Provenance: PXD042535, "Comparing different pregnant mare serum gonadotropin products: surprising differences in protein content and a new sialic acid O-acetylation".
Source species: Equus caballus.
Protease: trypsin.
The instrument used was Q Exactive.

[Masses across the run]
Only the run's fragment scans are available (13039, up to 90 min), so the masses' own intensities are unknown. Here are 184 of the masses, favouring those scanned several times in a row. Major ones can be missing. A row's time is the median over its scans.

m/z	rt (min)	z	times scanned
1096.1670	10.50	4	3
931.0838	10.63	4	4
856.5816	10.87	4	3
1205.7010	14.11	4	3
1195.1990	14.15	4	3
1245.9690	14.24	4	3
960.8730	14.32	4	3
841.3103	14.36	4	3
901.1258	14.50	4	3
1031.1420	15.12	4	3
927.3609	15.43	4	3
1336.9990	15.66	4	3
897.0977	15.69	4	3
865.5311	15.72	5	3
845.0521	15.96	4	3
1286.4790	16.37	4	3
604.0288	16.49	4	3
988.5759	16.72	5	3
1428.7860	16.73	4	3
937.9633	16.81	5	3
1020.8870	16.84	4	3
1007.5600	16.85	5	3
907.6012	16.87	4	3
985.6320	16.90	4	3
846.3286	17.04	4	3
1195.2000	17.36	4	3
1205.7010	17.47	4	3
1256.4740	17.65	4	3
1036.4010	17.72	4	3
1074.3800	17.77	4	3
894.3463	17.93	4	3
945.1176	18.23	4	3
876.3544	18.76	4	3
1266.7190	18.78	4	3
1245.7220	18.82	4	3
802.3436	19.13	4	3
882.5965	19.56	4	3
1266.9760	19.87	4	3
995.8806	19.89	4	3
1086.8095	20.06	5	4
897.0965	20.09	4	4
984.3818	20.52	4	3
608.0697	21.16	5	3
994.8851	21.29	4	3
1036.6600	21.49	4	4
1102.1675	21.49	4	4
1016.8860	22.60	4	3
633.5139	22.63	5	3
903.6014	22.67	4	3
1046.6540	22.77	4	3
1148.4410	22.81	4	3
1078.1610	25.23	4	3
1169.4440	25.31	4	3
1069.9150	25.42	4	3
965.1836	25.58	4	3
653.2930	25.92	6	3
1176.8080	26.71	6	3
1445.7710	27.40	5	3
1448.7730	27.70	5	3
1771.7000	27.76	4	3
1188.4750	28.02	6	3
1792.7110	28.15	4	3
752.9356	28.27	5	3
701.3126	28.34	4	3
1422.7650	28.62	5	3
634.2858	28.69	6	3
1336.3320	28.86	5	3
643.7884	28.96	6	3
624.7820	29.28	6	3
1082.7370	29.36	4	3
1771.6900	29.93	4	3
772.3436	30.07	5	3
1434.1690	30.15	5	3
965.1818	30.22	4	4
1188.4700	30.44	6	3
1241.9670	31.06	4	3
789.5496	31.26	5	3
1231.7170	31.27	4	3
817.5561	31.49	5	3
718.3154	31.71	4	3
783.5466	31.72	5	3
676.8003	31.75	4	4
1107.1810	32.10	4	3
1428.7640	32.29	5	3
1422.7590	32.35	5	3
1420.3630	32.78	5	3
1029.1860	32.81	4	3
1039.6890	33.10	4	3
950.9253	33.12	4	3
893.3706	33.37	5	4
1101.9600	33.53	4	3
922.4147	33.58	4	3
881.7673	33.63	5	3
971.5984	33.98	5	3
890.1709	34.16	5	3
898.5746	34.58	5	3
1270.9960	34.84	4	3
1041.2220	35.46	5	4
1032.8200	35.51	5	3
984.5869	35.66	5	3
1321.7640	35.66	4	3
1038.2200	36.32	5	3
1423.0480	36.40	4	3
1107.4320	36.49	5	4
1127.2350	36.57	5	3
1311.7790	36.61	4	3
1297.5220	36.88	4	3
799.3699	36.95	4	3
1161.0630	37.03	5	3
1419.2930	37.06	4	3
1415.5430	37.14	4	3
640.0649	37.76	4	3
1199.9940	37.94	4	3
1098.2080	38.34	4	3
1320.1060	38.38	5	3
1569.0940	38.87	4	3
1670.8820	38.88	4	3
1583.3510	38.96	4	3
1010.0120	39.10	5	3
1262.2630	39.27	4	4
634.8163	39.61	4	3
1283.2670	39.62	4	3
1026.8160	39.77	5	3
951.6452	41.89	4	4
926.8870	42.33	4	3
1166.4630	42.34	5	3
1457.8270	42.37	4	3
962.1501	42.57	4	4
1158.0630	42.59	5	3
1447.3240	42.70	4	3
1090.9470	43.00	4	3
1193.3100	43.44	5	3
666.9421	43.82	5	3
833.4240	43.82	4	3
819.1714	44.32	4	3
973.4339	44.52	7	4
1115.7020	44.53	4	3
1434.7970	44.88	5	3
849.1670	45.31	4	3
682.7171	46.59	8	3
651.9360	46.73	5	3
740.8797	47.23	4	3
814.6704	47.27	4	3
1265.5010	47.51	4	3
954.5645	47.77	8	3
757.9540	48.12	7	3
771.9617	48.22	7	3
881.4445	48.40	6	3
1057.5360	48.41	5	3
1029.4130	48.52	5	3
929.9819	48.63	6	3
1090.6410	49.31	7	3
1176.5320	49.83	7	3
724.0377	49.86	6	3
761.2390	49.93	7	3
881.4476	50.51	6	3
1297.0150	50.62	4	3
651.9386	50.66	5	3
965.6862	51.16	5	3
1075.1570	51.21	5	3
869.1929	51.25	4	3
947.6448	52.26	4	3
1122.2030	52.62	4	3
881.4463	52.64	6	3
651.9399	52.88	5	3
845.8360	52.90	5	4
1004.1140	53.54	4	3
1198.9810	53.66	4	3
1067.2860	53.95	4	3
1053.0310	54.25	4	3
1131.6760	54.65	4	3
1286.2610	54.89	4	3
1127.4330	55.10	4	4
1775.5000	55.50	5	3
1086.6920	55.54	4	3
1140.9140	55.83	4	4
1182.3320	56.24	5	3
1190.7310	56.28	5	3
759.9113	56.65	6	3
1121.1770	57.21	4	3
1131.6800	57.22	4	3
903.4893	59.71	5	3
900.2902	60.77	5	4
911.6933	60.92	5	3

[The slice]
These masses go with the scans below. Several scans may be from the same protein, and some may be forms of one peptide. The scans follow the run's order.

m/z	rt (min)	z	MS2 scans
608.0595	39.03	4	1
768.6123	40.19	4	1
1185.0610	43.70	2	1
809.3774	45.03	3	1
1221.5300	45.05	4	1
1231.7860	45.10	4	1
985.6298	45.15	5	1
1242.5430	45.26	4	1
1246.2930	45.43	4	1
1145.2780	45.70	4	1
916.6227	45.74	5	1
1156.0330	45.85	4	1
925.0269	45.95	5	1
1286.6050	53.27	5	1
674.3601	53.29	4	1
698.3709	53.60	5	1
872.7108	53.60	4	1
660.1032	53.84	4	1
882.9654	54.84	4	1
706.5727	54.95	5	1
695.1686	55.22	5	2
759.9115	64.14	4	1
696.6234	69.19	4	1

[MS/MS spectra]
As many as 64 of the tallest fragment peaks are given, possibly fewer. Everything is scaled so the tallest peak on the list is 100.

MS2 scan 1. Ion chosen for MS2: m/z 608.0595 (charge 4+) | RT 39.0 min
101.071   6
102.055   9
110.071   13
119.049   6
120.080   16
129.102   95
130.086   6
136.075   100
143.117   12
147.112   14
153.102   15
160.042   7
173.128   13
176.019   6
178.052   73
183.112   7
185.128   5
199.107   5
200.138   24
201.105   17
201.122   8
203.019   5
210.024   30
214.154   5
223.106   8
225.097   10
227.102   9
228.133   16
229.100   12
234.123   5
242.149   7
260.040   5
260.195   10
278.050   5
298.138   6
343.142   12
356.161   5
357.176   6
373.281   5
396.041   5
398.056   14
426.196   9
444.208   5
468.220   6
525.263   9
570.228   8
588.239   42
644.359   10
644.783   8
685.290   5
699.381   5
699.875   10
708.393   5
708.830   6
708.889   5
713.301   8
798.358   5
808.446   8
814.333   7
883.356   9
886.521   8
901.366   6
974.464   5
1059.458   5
Fragment ions: 129.102 [y1-18], 588.239 [b5], 120.080 [imm(F)], 147.112 [y1], 110.071 [imm(H)], 644.359 [y12^2], 225.097 [b2], 699.875 [y13-17^2], 260.195 [y2], 883.356 [b8-18], 102.055 [imm(E)], 886.521 [y8], 570.228 [b5-18], 808.446 [y15^2], 814.333 [b7], 130.086 [y1-17], 101.071 [imm(Q)], 901.366 [b8], 685.290 [b6], 708.889 [y13^2 isotope], 708.393 [y13^2], 373.281 [y3], 699.381 [y13-18^2]
ID: HSFTDPESLQGESKGDILDILK - very strong

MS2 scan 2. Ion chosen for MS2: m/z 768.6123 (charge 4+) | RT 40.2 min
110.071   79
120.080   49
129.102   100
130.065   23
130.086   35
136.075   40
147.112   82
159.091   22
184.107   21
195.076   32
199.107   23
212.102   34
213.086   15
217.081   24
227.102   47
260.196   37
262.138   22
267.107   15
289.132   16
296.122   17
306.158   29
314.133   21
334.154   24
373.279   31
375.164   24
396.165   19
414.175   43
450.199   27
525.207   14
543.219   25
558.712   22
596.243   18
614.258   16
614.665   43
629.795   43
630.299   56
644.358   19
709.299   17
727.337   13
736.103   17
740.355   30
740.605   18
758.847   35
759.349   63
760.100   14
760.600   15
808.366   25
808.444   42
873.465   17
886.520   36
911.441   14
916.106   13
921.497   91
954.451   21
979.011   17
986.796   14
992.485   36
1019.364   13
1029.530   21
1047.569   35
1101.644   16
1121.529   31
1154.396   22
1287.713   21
Compared with scan 1, the neutral mass is about 642.21 Da heavier. Recurring here: that scan's y1, y2, y3, y8, y12^2 and y15^2.
Fragment ions: 129.102 [y1-18], 921.497 [y17^2], 147.112 [y1], 110.071 [imm(H)], 120.080 [imm(F)], 614.665 [y17^3], 808.444 [y15^2], 260.196 [y2], 886.520 [y8], 130.086 [y1-17], 212.102 [b2], 195.076 [b2-17], 373.279 [y3], 184.107 [a2], 314.133 [int(TDP)], 1029.530 [y19^2], 1287.713 [y12], 644.358 [y12^2], 296.122 [int(TDP-18)], 979.011 [y18^2], 1101.644 [y10]
ID: NPDDSNHSFTDPESLQGESKGDILDILK - strong

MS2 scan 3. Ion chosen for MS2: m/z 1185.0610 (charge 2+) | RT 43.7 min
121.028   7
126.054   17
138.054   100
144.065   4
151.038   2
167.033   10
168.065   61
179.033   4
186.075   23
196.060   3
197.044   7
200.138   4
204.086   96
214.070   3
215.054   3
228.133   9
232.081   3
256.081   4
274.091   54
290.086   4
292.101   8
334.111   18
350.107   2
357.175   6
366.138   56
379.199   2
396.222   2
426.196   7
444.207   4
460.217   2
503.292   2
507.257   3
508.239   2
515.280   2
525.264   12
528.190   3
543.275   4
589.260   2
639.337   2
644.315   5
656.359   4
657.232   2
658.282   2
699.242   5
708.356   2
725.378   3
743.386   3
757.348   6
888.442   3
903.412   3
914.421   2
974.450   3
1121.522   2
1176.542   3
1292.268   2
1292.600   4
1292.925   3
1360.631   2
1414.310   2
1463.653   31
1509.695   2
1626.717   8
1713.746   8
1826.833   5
Fragment ions: 1463.653 [y12], 525.264 [b5-18], 228.133 [b2], 1713.746 [y14], 1626.717 [b14], 426.196 [b4-18], 357.175 [b3], 644.315 [y5], 1826.833 [y15], 444.207 [b4], 543.275 [b5], 200.138 [a2], 656.359 [b6], 743.386 [b7], 888.442 [b8-18], 725.378 [b7-18], 974.450 [y8], 1176.542 [p-17^2], 903.412 [y7], 507.257 [y4], 379.199 [y3], 639.337 [b6-17], 515.280 [a5], 1121.522 [y9]
ID: NLESVLSYPMNFAC[Carbamidomethyl]VHQTMK - very strong

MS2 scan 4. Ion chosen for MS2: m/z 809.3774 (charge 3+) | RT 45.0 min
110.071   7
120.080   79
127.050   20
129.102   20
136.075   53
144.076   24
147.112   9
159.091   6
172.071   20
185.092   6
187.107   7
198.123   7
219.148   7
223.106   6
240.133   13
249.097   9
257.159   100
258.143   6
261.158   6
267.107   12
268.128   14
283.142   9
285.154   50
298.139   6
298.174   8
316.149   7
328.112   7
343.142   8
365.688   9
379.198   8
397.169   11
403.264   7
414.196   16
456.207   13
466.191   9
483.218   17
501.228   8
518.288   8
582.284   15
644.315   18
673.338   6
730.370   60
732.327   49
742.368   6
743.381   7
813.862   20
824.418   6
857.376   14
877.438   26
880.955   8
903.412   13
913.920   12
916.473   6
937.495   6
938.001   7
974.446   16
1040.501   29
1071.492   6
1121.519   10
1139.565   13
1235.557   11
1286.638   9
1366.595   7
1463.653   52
Relative to scan 3, the neutral mass is about 57.00 Da heavier. Shared peaks include that scan's y3, y5, y7, y8, y9 and y12.
Fragment ions: 257.159 [a2], 120.080 [imm(F)], 136.075 [imm(Y)], 1463.653 [y12], 285.154 [b2], 732.327 [y12^2], 144.076 [a1], 172.071 [b1], 813.862 [y13^2], 129.102 [y1-18], 644.315 [y5], 483.218 [b4-18], 974.446 [y8], 414.196 [b3], 582.284 [b5-18], 268.128 [b2-17], 857.376 [y14^2], 903.412 [y7], 913.920 [y15^2], 397.169 [b3-17], 1235.557 [y10], 1121.519 [y9], 147.112 [y1], 343.142 [int(PMN)], 379.198 [y3], 501.228 [b4], 187.107 [int(SV)], 743.381 [y6], 316.149 [int(ESV)], 1366.595 [y11], 110.071 [imm(H)], 298.139 [int(ESV-18)], 1071.492 [y18^2]
ID: [Carbamidomethyl]-NLESVLSYPMNFAC[Carbamidomethyl]VHQTMK - strong

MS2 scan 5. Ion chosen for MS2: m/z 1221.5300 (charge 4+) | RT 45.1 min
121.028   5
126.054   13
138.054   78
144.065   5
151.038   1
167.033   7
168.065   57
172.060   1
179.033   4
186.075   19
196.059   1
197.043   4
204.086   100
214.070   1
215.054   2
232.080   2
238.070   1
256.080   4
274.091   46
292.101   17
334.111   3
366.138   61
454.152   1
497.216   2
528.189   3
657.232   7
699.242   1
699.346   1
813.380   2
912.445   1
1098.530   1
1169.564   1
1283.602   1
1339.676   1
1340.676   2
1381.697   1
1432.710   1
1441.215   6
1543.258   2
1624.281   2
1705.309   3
Fragment ions: 204.086 [HexNAc], 138.054 [HexNAc fragment], 366.138 [HexHexNAc], 168.065 [HexNAc-2H2O], 274.091 [NeuAc-H2O], 186.075 [HexNAc-H2O], 292.101 [NeuAc], 657.232 [HexHexNAcNeuAc], 1441.215 [Y1^2], 144.065 [HexNAc fragment], 528.189 [Hex2HexNAc], 813.380 [y7], 1283.602 [y11], 1339.676 [Y0^2], 912.445 [y8], 1169.564 [b11], 1098.530 [y9]
ID: VLGN[Glycan:HexNAc4Hex5NeuAc2]DSQVNLELINAWVAENTNHK - strong

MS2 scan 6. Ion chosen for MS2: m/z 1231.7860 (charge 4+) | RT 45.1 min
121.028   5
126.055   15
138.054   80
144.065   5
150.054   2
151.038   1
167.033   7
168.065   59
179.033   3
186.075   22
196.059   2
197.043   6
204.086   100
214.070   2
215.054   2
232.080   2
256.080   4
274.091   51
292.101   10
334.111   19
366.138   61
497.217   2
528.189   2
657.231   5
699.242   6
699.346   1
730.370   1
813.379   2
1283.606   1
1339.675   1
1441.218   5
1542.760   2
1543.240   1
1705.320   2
Fragment ions: -
ID: no confident match

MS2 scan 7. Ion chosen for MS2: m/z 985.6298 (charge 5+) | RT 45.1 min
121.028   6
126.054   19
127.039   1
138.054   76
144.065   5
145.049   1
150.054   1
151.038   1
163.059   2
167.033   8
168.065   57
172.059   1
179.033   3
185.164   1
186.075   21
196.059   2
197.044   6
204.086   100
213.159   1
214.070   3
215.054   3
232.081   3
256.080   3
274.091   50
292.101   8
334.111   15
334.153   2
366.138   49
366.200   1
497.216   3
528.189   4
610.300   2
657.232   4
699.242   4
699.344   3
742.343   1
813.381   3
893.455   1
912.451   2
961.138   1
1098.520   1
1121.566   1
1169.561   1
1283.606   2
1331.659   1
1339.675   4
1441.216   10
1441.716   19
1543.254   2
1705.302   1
Fragment ions: 204.086 [HexNAc], 138.054 [HexNAc fragment], 168.065 [HexNAc-2H2O], 274.091 [NeuAc-H2O], 366.138 [HexHexNAc], 186.075 [HexNAc-H2O], 1441.716 [Y1^2 isotope], 1441.216 [Y1^2], 292.101 [NeuAc], 144.065 [HexNAc fragment], 528.189 [Hex2HexNAc], 1339.675 [Y0^2], 657.232 [HexHexNAcNeuAc], 813.381 [y7], 1283.606 [y11], 912.451 [y8], 185.164 [a2], 1098.520 [y9], 893.455 [Y0^3], 742.343 [y6], 961.138 [Y1^3], 213.159 [b2]
ID: VLGN[Glycan:HexNAc5Hex4NeuAc2]DSQVNLELINAWVAENTNHK - strong

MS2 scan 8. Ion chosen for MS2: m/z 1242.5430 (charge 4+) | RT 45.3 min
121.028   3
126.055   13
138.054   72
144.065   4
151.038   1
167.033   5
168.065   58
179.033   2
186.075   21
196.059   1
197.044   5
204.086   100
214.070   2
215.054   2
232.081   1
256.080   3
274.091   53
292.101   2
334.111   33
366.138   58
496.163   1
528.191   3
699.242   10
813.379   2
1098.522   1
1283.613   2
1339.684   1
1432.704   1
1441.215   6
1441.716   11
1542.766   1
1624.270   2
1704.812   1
Fragment ions: -
ID: no confident match

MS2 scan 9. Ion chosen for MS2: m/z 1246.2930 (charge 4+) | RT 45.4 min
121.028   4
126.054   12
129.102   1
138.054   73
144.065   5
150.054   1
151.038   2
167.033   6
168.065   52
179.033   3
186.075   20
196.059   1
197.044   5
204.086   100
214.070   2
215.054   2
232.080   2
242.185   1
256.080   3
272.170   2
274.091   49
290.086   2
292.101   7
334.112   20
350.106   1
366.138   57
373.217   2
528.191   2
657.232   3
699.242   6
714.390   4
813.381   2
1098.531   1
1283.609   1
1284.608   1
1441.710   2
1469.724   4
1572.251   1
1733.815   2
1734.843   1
Fragment ions: -
ID: none found

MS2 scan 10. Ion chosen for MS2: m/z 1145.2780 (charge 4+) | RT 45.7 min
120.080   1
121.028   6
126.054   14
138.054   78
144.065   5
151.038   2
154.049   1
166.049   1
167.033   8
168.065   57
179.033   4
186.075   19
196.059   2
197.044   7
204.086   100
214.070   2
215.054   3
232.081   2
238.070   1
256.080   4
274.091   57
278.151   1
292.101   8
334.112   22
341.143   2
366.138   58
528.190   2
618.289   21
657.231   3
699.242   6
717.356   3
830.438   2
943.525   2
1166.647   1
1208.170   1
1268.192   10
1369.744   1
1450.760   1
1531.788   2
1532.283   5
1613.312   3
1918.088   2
Fragment ions: 204.086 [HexNAc], 138.054 [HexNAc fragment], 366.138 [HexHexNAc], 168.065 [HexNAc-2H2O], 274.091 [NeuAc-H2O], 618.289 [y5], 186.075 [HexNAc-H2O], 1268.192 [Y1^2], 292.101 [NeuAc], 144.065 [HexNAc fragment], 1532.283 [Y4^2 isotope], 717.356 [y6], 657.231 [HexHexNAcNeuAc], 830.438 [y7], 1531.788 [Y4^2], 528.190 [Hex2HexNAc], 943.525 [y8], 341.143 [int(PQD)], 1450.760 [Y3^2], 278.151 [y2], 1166.647 [Y0^2]
ID: VGQLQLSHN[Glycan:HexNAc5Hex4NeuAc2]LSLVILVPQDMK - strong

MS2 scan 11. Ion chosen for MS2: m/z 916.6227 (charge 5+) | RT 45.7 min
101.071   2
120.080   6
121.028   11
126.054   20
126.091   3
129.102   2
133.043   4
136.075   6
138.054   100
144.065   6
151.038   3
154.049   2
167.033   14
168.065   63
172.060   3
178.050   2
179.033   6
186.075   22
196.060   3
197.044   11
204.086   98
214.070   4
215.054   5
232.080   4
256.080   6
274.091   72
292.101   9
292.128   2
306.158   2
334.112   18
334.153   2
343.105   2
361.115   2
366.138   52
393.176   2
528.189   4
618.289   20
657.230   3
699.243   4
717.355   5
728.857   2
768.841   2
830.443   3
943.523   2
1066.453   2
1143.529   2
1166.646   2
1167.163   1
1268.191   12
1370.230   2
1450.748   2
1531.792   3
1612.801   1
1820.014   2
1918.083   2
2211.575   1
Fragment ions: 138.054 [HexNAc fragment], 204.086 [HexNAc], 274.091 [NeuAc-H2O], 168.065 [HexNAc-2H2O], 366.138 [HexHexNAc], 186.075 [HexNAc-H2O], 618.289 [y5], 1268.191 [Y1^2], 292.101 [NeuAc], 144.065 [HexNAc fragment], 717.355 [y6], 528.189 [Hex2HexNAc], 830.443 [y7], 1531.792 [Y4^2], 657.230 [HexHexNAcNeuAc], 943.523 [y8], 1166.646 [Y0^2], 101.071 [imm(Q)], 129.102 [a2], 393.176 [y3], 1450.748 [Y3^2], 1612.801 [Y5^2]
ID: VGQLQLSHN[Glycan:HexNAc5Hex4NeuAc2]LSLVILVPQDMK with an M+1 precursor - strong

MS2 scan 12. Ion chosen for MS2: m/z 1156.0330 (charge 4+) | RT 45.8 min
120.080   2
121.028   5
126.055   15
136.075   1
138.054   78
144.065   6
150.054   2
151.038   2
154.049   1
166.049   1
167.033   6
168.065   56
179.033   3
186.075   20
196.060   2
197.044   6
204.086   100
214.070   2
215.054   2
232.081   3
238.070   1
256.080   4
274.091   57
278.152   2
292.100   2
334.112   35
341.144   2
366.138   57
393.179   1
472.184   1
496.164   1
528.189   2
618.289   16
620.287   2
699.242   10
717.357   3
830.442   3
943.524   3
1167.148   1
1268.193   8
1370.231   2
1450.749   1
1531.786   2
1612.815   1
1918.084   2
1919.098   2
Fragment ions: 204.086 [HexNAc], 138.054 [HexNAc fragment], 274.091 [NeuAc-H2O], 366.138 [HexHexNAc], 168.065 [HexNAc-2H2O], 186.075 [HexNAc-H2O], 618.289 [y5], 1268.193 [Y1^2], 144.065 [HexNAc fragment], 717.357 [y6], 830.442 [y7], 943.524 [y8], 528.189 [Hex2HexNAc], 341.144 [int(PQD)], 292.100 [NeuAc], 1531.786 [Y4^2], 278.152 [y2], 1450.749 [Y3^2], 1612.815 [Y5^2], 472.184 [int(PQDM)], 393.179 [y3]
ID: VGQLQLSHNLSLVILVPQDMK plus an N-glycan near 2288 Da; its composition is open, taking the precursor as the M+1 isotope peak - strong

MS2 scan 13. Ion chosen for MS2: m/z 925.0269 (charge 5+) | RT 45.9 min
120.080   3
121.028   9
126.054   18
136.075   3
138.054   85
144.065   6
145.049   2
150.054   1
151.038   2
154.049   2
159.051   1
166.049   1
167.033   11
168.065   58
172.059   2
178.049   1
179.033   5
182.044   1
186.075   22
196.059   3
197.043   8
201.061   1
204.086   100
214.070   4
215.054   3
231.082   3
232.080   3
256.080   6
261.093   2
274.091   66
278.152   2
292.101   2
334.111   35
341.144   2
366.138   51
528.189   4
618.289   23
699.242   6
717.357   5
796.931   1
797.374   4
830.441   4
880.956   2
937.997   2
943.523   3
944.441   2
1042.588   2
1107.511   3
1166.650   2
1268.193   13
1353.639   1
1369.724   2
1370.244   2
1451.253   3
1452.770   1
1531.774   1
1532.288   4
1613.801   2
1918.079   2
Fragment ions: 204.086 [HexNAc], 138.054 [HexNAc fragment], 274.091 [NeuAc-H2O], 168.065 [HexNAc-2H2O], 366.138 [HexHexNAc], 618.289 [y5], 186.075 [HexNAc-H2O], 1268.193 [Y1^2], 144.065 [HexNAc fragment], 717.357 [y6], 830.441 [y7], 528.189 [Hex2HexNAc], 1532.288 [Y4^2 isotope], 943.523 [y8], 1369.724 [Y2^2], 341.144 [int(PQD)], 292.101 [NeuAc], 278.152 [y2], 1042.588 [y9], 1166.650 [Y0^2], 1531.774 [Y4^2]
ID: VGQLQLSHNLSLVILVPQDMK carrying about 2288 Da of N-glycan of unsettled composition, taking the precursor as the M+1 isotope peak - strong

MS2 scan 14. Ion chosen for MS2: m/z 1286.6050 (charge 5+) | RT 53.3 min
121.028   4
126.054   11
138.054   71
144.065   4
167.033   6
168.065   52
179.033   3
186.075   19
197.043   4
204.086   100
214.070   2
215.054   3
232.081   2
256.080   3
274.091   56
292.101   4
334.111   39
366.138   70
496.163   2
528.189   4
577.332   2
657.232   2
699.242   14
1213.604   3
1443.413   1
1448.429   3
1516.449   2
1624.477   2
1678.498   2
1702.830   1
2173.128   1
Fragment ions: -
ID: no confident match

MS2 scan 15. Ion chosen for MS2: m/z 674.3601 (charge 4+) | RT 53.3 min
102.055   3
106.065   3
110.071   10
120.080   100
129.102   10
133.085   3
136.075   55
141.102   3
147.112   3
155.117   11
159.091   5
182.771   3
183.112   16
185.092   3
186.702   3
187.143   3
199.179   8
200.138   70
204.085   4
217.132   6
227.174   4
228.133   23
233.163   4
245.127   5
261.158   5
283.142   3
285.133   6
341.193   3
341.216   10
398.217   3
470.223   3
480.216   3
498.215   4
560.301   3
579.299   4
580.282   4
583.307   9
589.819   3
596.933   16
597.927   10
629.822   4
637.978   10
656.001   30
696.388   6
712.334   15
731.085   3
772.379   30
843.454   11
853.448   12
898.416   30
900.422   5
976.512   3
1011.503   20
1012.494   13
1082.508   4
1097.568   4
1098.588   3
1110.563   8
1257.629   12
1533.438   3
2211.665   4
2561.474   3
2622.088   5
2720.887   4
Fragment ions: 120.080 [imm(F)], 200.138 [a2], 898.416 [y6], 228.133 [b2], 1011.503 [y7], 712.334 [y5], 1257.629 [y9], 341.216 [b3], 110.071 [imm(H)], 129.102 [y1-18], 1110.563 [y8], 199.179 [int(LL-28)], 217.132 [int(PF-28)], 285.133 [int(FH)], 261.158 [int(IF)], 159.091 [imm(W)], 245.127 [int(PF)], 580.282 [y4-17], 233.163 [int(IF-28)], 579.299 [y4-18], 227.174 [int(LL)], 480.216 [int(HVDQ)], 398.217 [int(IFH)], 147.112 [y1], 341.193 [y2]
ID: NLLIFHVDQPFLFVLWDQQH[Carbamidomethyl]K - weak

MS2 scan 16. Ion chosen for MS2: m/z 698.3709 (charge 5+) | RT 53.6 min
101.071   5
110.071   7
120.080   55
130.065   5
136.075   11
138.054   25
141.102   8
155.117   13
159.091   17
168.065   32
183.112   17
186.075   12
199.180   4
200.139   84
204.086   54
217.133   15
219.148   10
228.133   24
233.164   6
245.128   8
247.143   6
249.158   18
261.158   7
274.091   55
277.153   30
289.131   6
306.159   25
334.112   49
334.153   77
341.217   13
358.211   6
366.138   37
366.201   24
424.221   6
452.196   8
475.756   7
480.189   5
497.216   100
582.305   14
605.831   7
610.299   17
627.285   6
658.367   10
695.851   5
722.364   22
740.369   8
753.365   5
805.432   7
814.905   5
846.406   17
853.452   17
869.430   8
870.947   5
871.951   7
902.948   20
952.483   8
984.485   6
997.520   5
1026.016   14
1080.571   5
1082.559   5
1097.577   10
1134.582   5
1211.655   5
Fragment ions: 200.139 [a2], 120.080 [imm(F)], 228.133 [b2], 722.364 [y6], 902.948 [y14^2], 159.091 [imm(W)], 846.406 [y13^2], 1026.016 [y16^2], 341.217 [b3], 658.367 [y6-64], 952.483 [y15^2], 869.430 [y7], 110.071 [imm(H)], 805.432 [y7-64], 358.211 [int(PFL)], 1080.571 [b9], 997.520 [y8], 1082.559 [y17^2], 870.947 [y14-64^2], 753.365 [y12^2], 101.071 [imm(Q)], 1134.582 [y9], 695.851 [y11^2]
ID: NLLIFHVDQPFLFVLWDQQHKFPVFM[Oxidation]GR - very strong

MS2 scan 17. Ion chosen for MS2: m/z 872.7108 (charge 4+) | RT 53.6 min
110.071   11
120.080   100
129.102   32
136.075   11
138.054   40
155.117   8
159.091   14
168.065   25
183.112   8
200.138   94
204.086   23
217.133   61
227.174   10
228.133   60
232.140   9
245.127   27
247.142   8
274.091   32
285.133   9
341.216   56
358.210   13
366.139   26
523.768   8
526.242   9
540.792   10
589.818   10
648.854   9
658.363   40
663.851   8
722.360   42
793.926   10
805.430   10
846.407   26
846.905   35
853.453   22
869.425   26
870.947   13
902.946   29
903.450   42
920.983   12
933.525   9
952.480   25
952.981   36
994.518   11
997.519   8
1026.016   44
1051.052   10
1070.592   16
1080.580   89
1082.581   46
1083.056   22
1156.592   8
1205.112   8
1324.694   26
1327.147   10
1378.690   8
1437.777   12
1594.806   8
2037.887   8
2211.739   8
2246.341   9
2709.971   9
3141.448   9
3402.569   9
The same neutral mass as scan 16, at another charge and at about the same time. Recurring here: scan 16's b9, y6, y7, y8, y13^2, y14^2, y15^2 and y16^2.
Fragment ions: 120.080 [imm(F)], 200.138 [a2], 1080.580 [b9], 217.133 [int(PF-28)], 228.133 [b2], 341.216 [b3], 1026.016 [y16^2], 722.360 [y6], 903.450 [y14^2 isotope], 658.363 [y6-64], 952.981 [y15^2 isotope], 846.905 [y13^2 isotope], 902.946 [y14^2], 245.127 [int(PF)], 869.425 [y7], 846.407 [y13^2], 1324.694 [b11], 952.480 [y15^2], 159.091 [imm(W)], 358.210 [int(PFL)], 870.947 [y14-64^2], 1437.777 [b12], 110.071 [imm(H)], 540.792 [b9^2], 227.174 [int(LL)], 805.430 [y7-64], 285.133 [int(FH)], 933.525 [y8-64], 526.242 [y4], 232.140 [y2], 247.142 [int(FV)], 997.519 [y8]
ID: NLLIFHVDQPFLFVLWDQQHKFPVFM[Oxidation]GR - strong

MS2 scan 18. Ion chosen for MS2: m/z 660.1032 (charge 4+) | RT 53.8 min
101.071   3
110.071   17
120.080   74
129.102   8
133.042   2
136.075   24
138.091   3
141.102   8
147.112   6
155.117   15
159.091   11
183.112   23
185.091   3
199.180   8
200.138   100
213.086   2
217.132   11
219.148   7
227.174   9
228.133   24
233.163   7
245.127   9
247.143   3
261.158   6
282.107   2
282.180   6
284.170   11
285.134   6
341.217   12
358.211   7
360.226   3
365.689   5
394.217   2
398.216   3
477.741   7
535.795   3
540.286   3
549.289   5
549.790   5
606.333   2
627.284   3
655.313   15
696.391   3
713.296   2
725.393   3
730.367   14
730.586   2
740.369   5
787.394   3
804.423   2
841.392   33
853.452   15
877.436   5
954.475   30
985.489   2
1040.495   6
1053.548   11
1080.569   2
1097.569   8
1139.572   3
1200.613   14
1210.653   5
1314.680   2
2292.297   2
Compared with scan 17, the neutral mass is about 850.43 Da lighter. The peaks in common include scan 17's b2, b3 and b9. Moved by the same mass, divided by the ion's charge: scan 17's y14^2 to 477.741 (y7^2 here).
Fragment ions: 200.138 [a2], 120.080 [imm(F)], 841.392 [y6], 954.475 [y7], 228.133 [b2], 110.071 [imm(H)], 655.313 [y5], 1200.613 [y9], 341.217 [b3], 217.132 [int(PF-28)], 159.091 [imm(W)], 284.170 [y2], 1053.548 [y8], 245.127 [int(PF)], 227.174 [int(LL)], 129.102 [y1-18], 199.180 [int(LL-28)], 358.211 [int(PFL)], 233.163 [int(IF-28)], 477.741 [y7^2], 219.148 [int(FV-28)], 147.112 [y1], 285.134 [int(FH)], 261.158 [int(IF)], 540.286 [y4], 247.143 [int(FV)], 360.226 [int(LFV)], 398.216 [int(IFH)], 101.071 [imm(Q)], 1080.569 [b9], 394.217 [y3-18]
ID: NLLIFHVDQPFLFVLWDQQHK - very strong

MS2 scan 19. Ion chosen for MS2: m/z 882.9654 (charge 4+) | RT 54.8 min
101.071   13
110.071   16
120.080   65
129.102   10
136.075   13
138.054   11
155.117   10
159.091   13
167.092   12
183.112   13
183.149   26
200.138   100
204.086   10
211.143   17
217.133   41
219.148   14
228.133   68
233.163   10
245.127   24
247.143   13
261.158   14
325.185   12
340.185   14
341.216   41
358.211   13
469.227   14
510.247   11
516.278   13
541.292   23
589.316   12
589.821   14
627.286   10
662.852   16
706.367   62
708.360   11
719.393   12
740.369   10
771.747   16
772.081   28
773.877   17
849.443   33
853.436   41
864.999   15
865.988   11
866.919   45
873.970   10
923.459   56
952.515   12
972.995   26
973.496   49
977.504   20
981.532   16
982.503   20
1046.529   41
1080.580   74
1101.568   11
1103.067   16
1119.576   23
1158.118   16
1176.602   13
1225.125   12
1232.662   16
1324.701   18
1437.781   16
Relative to scan 16, the neutral mass is about 41.01 Da heavier. Shared peaks include that scan's b2, b3 and b9. Shifted by that mass, divided by the ion's charge: that scan's y12^2 to 773.877, y13^2 to 866.919, y14^2 to 923.459, y15^2 to 972.995, y16^2 to 1046.529.
Fragment ions: 200.138 [a2], 1080.580 [b9], 228.133 [b2], 120.080 [imm(F)], 706.367 [y6], 923.459 [y14^2], 973.496 [y15^2 isotope], 866.919 [y13^2], 1046.529 [y16^2], 341.216 [b3], 217.133 [int(PF-28)], 853.436 [y7], 972.995 [y15^2], 245.127 [int(PF)], 1324.701 [b11], 773.877 [y12^2], 662.852 [b11^2], 1103.067 [y17^2], 1437.781 [b12], 110.071 [imm(H)], 981.532 [y8], 261.158 [int(IF)], 589.821 [b10^2 isotope], 219.148 [int(FV-28)], 358.211 [int(PFL)], 247.143 [int(FV)], 159.091 [imm(W)], 1176.602 [y18^2], 101.071 [imm(Q)], 719.393 [b12^2], 589.316 [b10^2], 952.515 [b8], 1225.125 [y19^2], 510.247 [y4], 233.163 [int(IF-28)]
ID: NLLIFHVDQPFLFVLWDQQH[Carbamidomethyl]KFPVFMGR - weak; NLLIFHVDQPFLFVLWD[Carbamidomethyl]QQHKFPVFMGR - very weak
The peaks do not settle the modification site.

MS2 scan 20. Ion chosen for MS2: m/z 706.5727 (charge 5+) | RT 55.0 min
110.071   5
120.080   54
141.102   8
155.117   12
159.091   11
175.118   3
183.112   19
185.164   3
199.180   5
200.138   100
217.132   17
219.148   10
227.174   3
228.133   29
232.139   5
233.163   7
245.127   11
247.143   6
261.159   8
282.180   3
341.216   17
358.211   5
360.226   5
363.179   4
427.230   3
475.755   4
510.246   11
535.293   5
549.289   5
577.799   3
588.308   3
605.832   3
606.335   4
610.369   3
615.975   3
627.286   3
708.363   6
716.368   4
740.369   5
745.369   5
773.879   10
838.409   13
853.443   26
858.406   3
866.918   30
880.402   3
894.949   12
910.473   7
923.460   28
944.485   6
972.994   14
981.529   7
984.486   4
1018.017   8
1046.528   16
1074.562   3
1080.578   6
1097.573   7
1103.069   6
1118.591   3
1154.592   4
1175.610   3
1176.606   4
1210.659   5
Compared with scan 16, the neutral mass is about 41.01 Da heavier. The peaks in common include that scan's b2, b3 and b9. Moved by the same mass, divided by the ion's charge: scan 16's y9 to 1175.610, y11^2 to 716.368, y12^2 to 773.879, y13^2 to 866.918, y14^2 to 923.460.
Fragment ions: 200.138 [a2], 120.080 [imm(F)], 866.918 [y13^2], 228.133 [b2], 923.460 [y14^2], 853.443 [y7], 341.216 [b3], 217.132 [int(PF-28)], 1046.528 [y16^2], 972.994 [y15^2], 245.127 [int(PF)], 510.246 [y4], 159.091 [imm(W)], 219.148 [int(FV-28)], 773.879 [y12^2], 261.159 [int(IF)], 981.529 [y8], 233.163 [int(IF-28)], 247.143 [int(FV)], 1103.069 [y17^2], 1080.578 [b9], 360.226 [int(LFV)], 232.139 [y2], 199.180 [int(LL-28)], 358.211 [int(PFL)], 110.071 [imm(H)], 363.179 [y3], 1176.606 [y18^2], 716.368 [y11^2], 588.308 [y9^2], 227.174 [int(LL)], 1175.610 [y9], 175.118 [y1], 858.406 [y13-17^2], 615.975 [y14^3]
ID: NLLIFHVDQPFLFVLWDQQH[Carbamidomethyl]KFPVFMGR - moderate

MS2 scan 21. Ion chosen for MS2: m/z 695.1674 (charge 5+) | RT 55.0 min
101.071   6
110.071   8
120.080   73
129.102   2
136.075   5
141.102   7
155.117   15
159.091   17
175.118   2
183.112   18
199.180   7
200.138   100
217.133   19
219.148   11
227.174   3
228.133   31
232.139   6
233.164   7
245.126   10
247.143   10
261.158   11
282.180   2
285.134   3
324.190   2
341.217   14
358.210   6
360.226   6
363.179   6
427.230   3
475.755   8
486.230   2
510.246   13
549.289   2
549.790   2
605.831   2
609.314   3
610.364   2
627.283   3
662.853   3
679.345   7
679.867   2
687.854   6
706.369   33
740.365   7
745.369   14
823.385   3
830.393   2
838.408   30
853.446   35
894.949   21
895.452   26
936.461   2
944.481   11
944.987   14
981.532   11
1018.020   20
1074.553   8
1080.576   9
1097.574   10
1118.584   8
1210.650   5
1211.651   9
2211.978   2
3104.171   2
Against scan 17, the neutral mass is about 16.01 Da lighter. Shared peaks include that scan's b2, b3, b9 and y2. Shifted by that mass, divided by the ion's charge: that scan's y13^2 to 838.408, y14^2 to 894.949, y15^2 to 944.481, y16^2 to 1018.020.
Fragment ions: 200.138 [a2], 120.080 [imm(F)], 853.446 [y7], 706.369 [y6], 228.133 [b2], 838.408 [y13^2], 895.452 [y14^2 isotope], 894.949 [y14^2], 1018.020 [y16^2], 217.133 [int(PF-28)], 159.091 [imm(W)], 341.217 [b3], 944.987 [y15^2 isotope], 745.369 [y12^2], 510.246 [y4], 981.532 [y8], 944.481 [y15^2], 261.158 [int(IF)], 219.148 [int(FV-28)], 245.126 [int(PF)], 247.143 [int(FV)], 1080.576 [b9], 110.071 [imm(H)], 1074.553 [y17^2], 1118.584 [y9], 233.164 [int(IF-28)], 199.180 [int(LL-28)], 679.345 [y11-17^2], 232.139 [y2], 687.854 [y11^2], 358.210 [int(PFL)], 363.179 [y3], 101.071 [imm(Q)], 360.226 [int(LFV)], 662.853 [b11^2], 609.314 [y5], 227.174 [int(LL)], 285.134 [int(FH)], 175.118 [y1], 324.190 [b3-17]
ID: NLLIFHVDQPFLFVLWDQQHKFPVFMGR - very strong

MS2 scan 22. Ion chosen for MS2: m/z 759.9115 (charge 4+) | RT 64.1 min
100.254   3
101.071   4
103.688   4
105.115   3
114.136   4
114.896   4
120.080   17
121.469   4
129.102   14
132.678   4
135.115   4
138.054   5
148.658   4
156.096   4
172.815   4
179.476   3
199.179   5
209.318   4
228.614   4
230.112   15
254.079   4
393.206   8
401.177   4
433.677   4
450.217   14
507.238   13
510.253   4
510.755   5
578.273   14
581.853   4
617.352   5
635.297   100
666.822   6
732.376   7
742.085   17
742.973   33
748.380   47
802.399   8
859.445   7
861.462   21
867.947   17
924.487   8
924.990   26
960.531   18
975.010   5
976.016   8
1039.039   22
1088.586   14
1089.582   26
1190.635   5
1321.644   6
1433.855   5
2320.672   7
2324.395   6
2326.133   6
Fragment ions: 635.297 [y7], 748.380 [y8], 1039.039 [b19^2], 861.462 [y9], 960.531 [y10], 120.080 [imm(F)], 867.947 [b16^2], 230.112 [int(TQ)], 578.273 [y6], 1088.586 [y11], 129.102 [y1-18], 450.217 [y4], 507.238 [y5], 802.399 [b15-18^2], 924.487 [b17^2], 393.206 [b7^2], 859.445 [b16-17^2], 732.376 [b13^2], 666.822 [b12-18^2], 975.010 [b18^2], 510.755 [b9^2 isotope], 510.253 [b9^2], 101.071 [imm(Q)]
ID: KPRSNMAFSPFSIASLLTQVLLGAGDSTK - strong

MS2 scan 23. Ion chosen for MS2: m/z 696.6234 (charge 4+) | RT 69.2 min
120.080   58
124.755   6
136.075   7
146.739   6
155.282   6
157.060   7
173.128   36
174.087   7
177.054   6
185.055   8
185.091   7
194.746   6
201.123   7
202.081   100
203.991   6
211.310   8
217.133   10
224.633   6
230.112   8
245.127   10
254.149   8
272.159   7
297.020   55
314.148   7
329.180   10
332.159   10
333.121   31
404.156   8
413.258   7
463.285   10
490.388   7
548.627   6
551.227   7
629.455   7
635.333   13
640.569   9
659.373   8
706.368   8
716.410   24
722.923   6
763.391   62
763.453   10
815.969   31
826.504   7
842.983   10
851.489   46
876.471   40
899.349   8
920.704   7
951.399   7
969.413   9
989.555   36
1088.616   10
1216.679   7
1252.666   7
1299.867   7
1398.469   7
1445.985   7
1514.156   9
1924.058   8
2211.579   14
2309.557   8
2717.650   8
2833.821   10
Fragment ions: 202.081 [b2], 763.391 [y8], 120.080 [imm(F)], 851.489 [y17^2], 876.471 [y9], 173.128 [int(SI-28)], 989.555 [y10], 333.121 [b3], 815.969 [y16^2], 635.333 [y6], 763.453 [y15-18^2], 329.180 [int(TQV)], 217.133 [int(PF-28)], 1088.616 [y11], 842.983 [y17-17^2], 245.127 [int(PF)], 463.285 [y4], 332.159 [int(FSP)], 969.413 [b9], 659.373 [y13^2], 404.156 [b4], 230.112 [int(TQ)], 706.368 [y7], 185.055 [b2-17], 254.149 [int(SIA-18)], 1216.679 [y12], 551.227 [b5], 951.399 [b9-18], 201.123 [int(SI)], 314.148 [int(FSP-18)], 272.159 [int(SIA)], 185.091 [int(SP)], 174.087 [a2]
ID: SNMAFSPFSIASLLTQVLLGAGDSTKK - very strong

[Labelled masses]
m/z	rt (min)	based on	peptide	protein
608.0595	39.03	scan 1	HSFTDPESLQGESKGDILDILK	SERPING1
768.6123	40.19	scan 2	NPDDSNHSFTDPESLQGESKGDILDILK	SERPING1
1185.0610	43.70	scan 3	NLESVLSYPMNFAC[Carbamidomethyl]VHQTMK	SERPING1
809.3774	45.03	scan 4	[Carbamidomethyl]-NLESVLSYPMNFAC[Carbamidomethyl]VHQTMK	SERPING1
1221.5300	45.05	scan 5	VLGN[Glycan:HexNAc4Hex5NeuAc2]DSQVNLELINAWVAENTNHK	SERPING1
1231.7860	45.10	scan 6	not assigned	-
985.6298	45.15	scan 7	VLGN[Glycan:HexNAc5Hex4NeuAc2]DSQVNLELINAWVAENTNHK	SERPING1
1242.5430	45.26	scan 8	not assigned	-
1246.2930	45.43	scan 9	not assigned	-
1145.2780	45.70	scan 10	VGQLQLSHN[Glycan:HexNAc5Hex4NeuAc2]LSLVILVPQDMK	SERPING1
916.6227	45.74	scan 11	VGQLQLSHN[Glycan:HexNAc5Hex4NeuAc2]LSLVILVPQDMK with an M+1 precursor	SERPING1
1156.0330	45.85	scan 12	VGQLQLSHNLSLVILVPQDMK, glycosylated (about 2288 Da of glycan, composition uncertain), taking the precursor as the M+1 isotope peak	SERPING1
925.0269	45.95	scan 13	VGQLQLSHNLSLVILVPQDMK carrying about 2288 Da of N-glycan of unsettled composition, taking the precursor as the M+1 isotope peak	SERPING1
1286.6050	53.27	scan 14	not assigned	-
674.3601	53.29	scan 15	NLLIFHVDQPFLFVLWDQQH[Carbamidomethyl]K (only a guess)	SERPING1, if the peptide is right
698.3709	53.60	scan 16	NLLIFHVDQPFLFVLWDQQHKFPVFM[Oxidation]GR	SERPING1
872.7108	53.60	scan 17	NLLIFHVDQPFLFVLWDQQHKFPVFM[Oxidation]GR	SERPING1
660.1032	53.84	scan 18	NLLIFHVDQPFLFVLWDQQHK	SERPING1
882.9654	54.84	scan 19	NLLIFHVDQPFLFVLWDQQH[Carbamidomethyl]KFPVFMGR (uncertain)	SERPING1, if the peptide is right
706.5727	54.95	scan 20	NLLIFHVDQPFLFVLWDQQH[Carbamidomethyl]KFPVFMGR (uncertain)	SERPING1, if the peptide is right
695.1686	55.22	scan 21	NLLIFHVDQPFLFVLWDQQHKFPVFMGR	SERPING1
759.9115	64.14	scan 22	KPRSNMAFSPFSIASLLTQVLLGAGDSTK	SERPING1
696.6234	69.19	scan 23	SNMAFSPFSIASLLTQVLLGAGDSTKK	SERPING1

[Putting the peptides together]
- Scans 1, 2, 3, 4, 5, 7, 10, 11, 12, 13, 16, 17, 18, 21, 22 and 23: 9 peptides of Serpin family G member 1 (SERPING1, F7CZW9). These scans cover residues 116-143, 230-279, 318-341, 412-432 and 535-562 of its 568 residues. Scans 15, 19 and 20 may belong here too.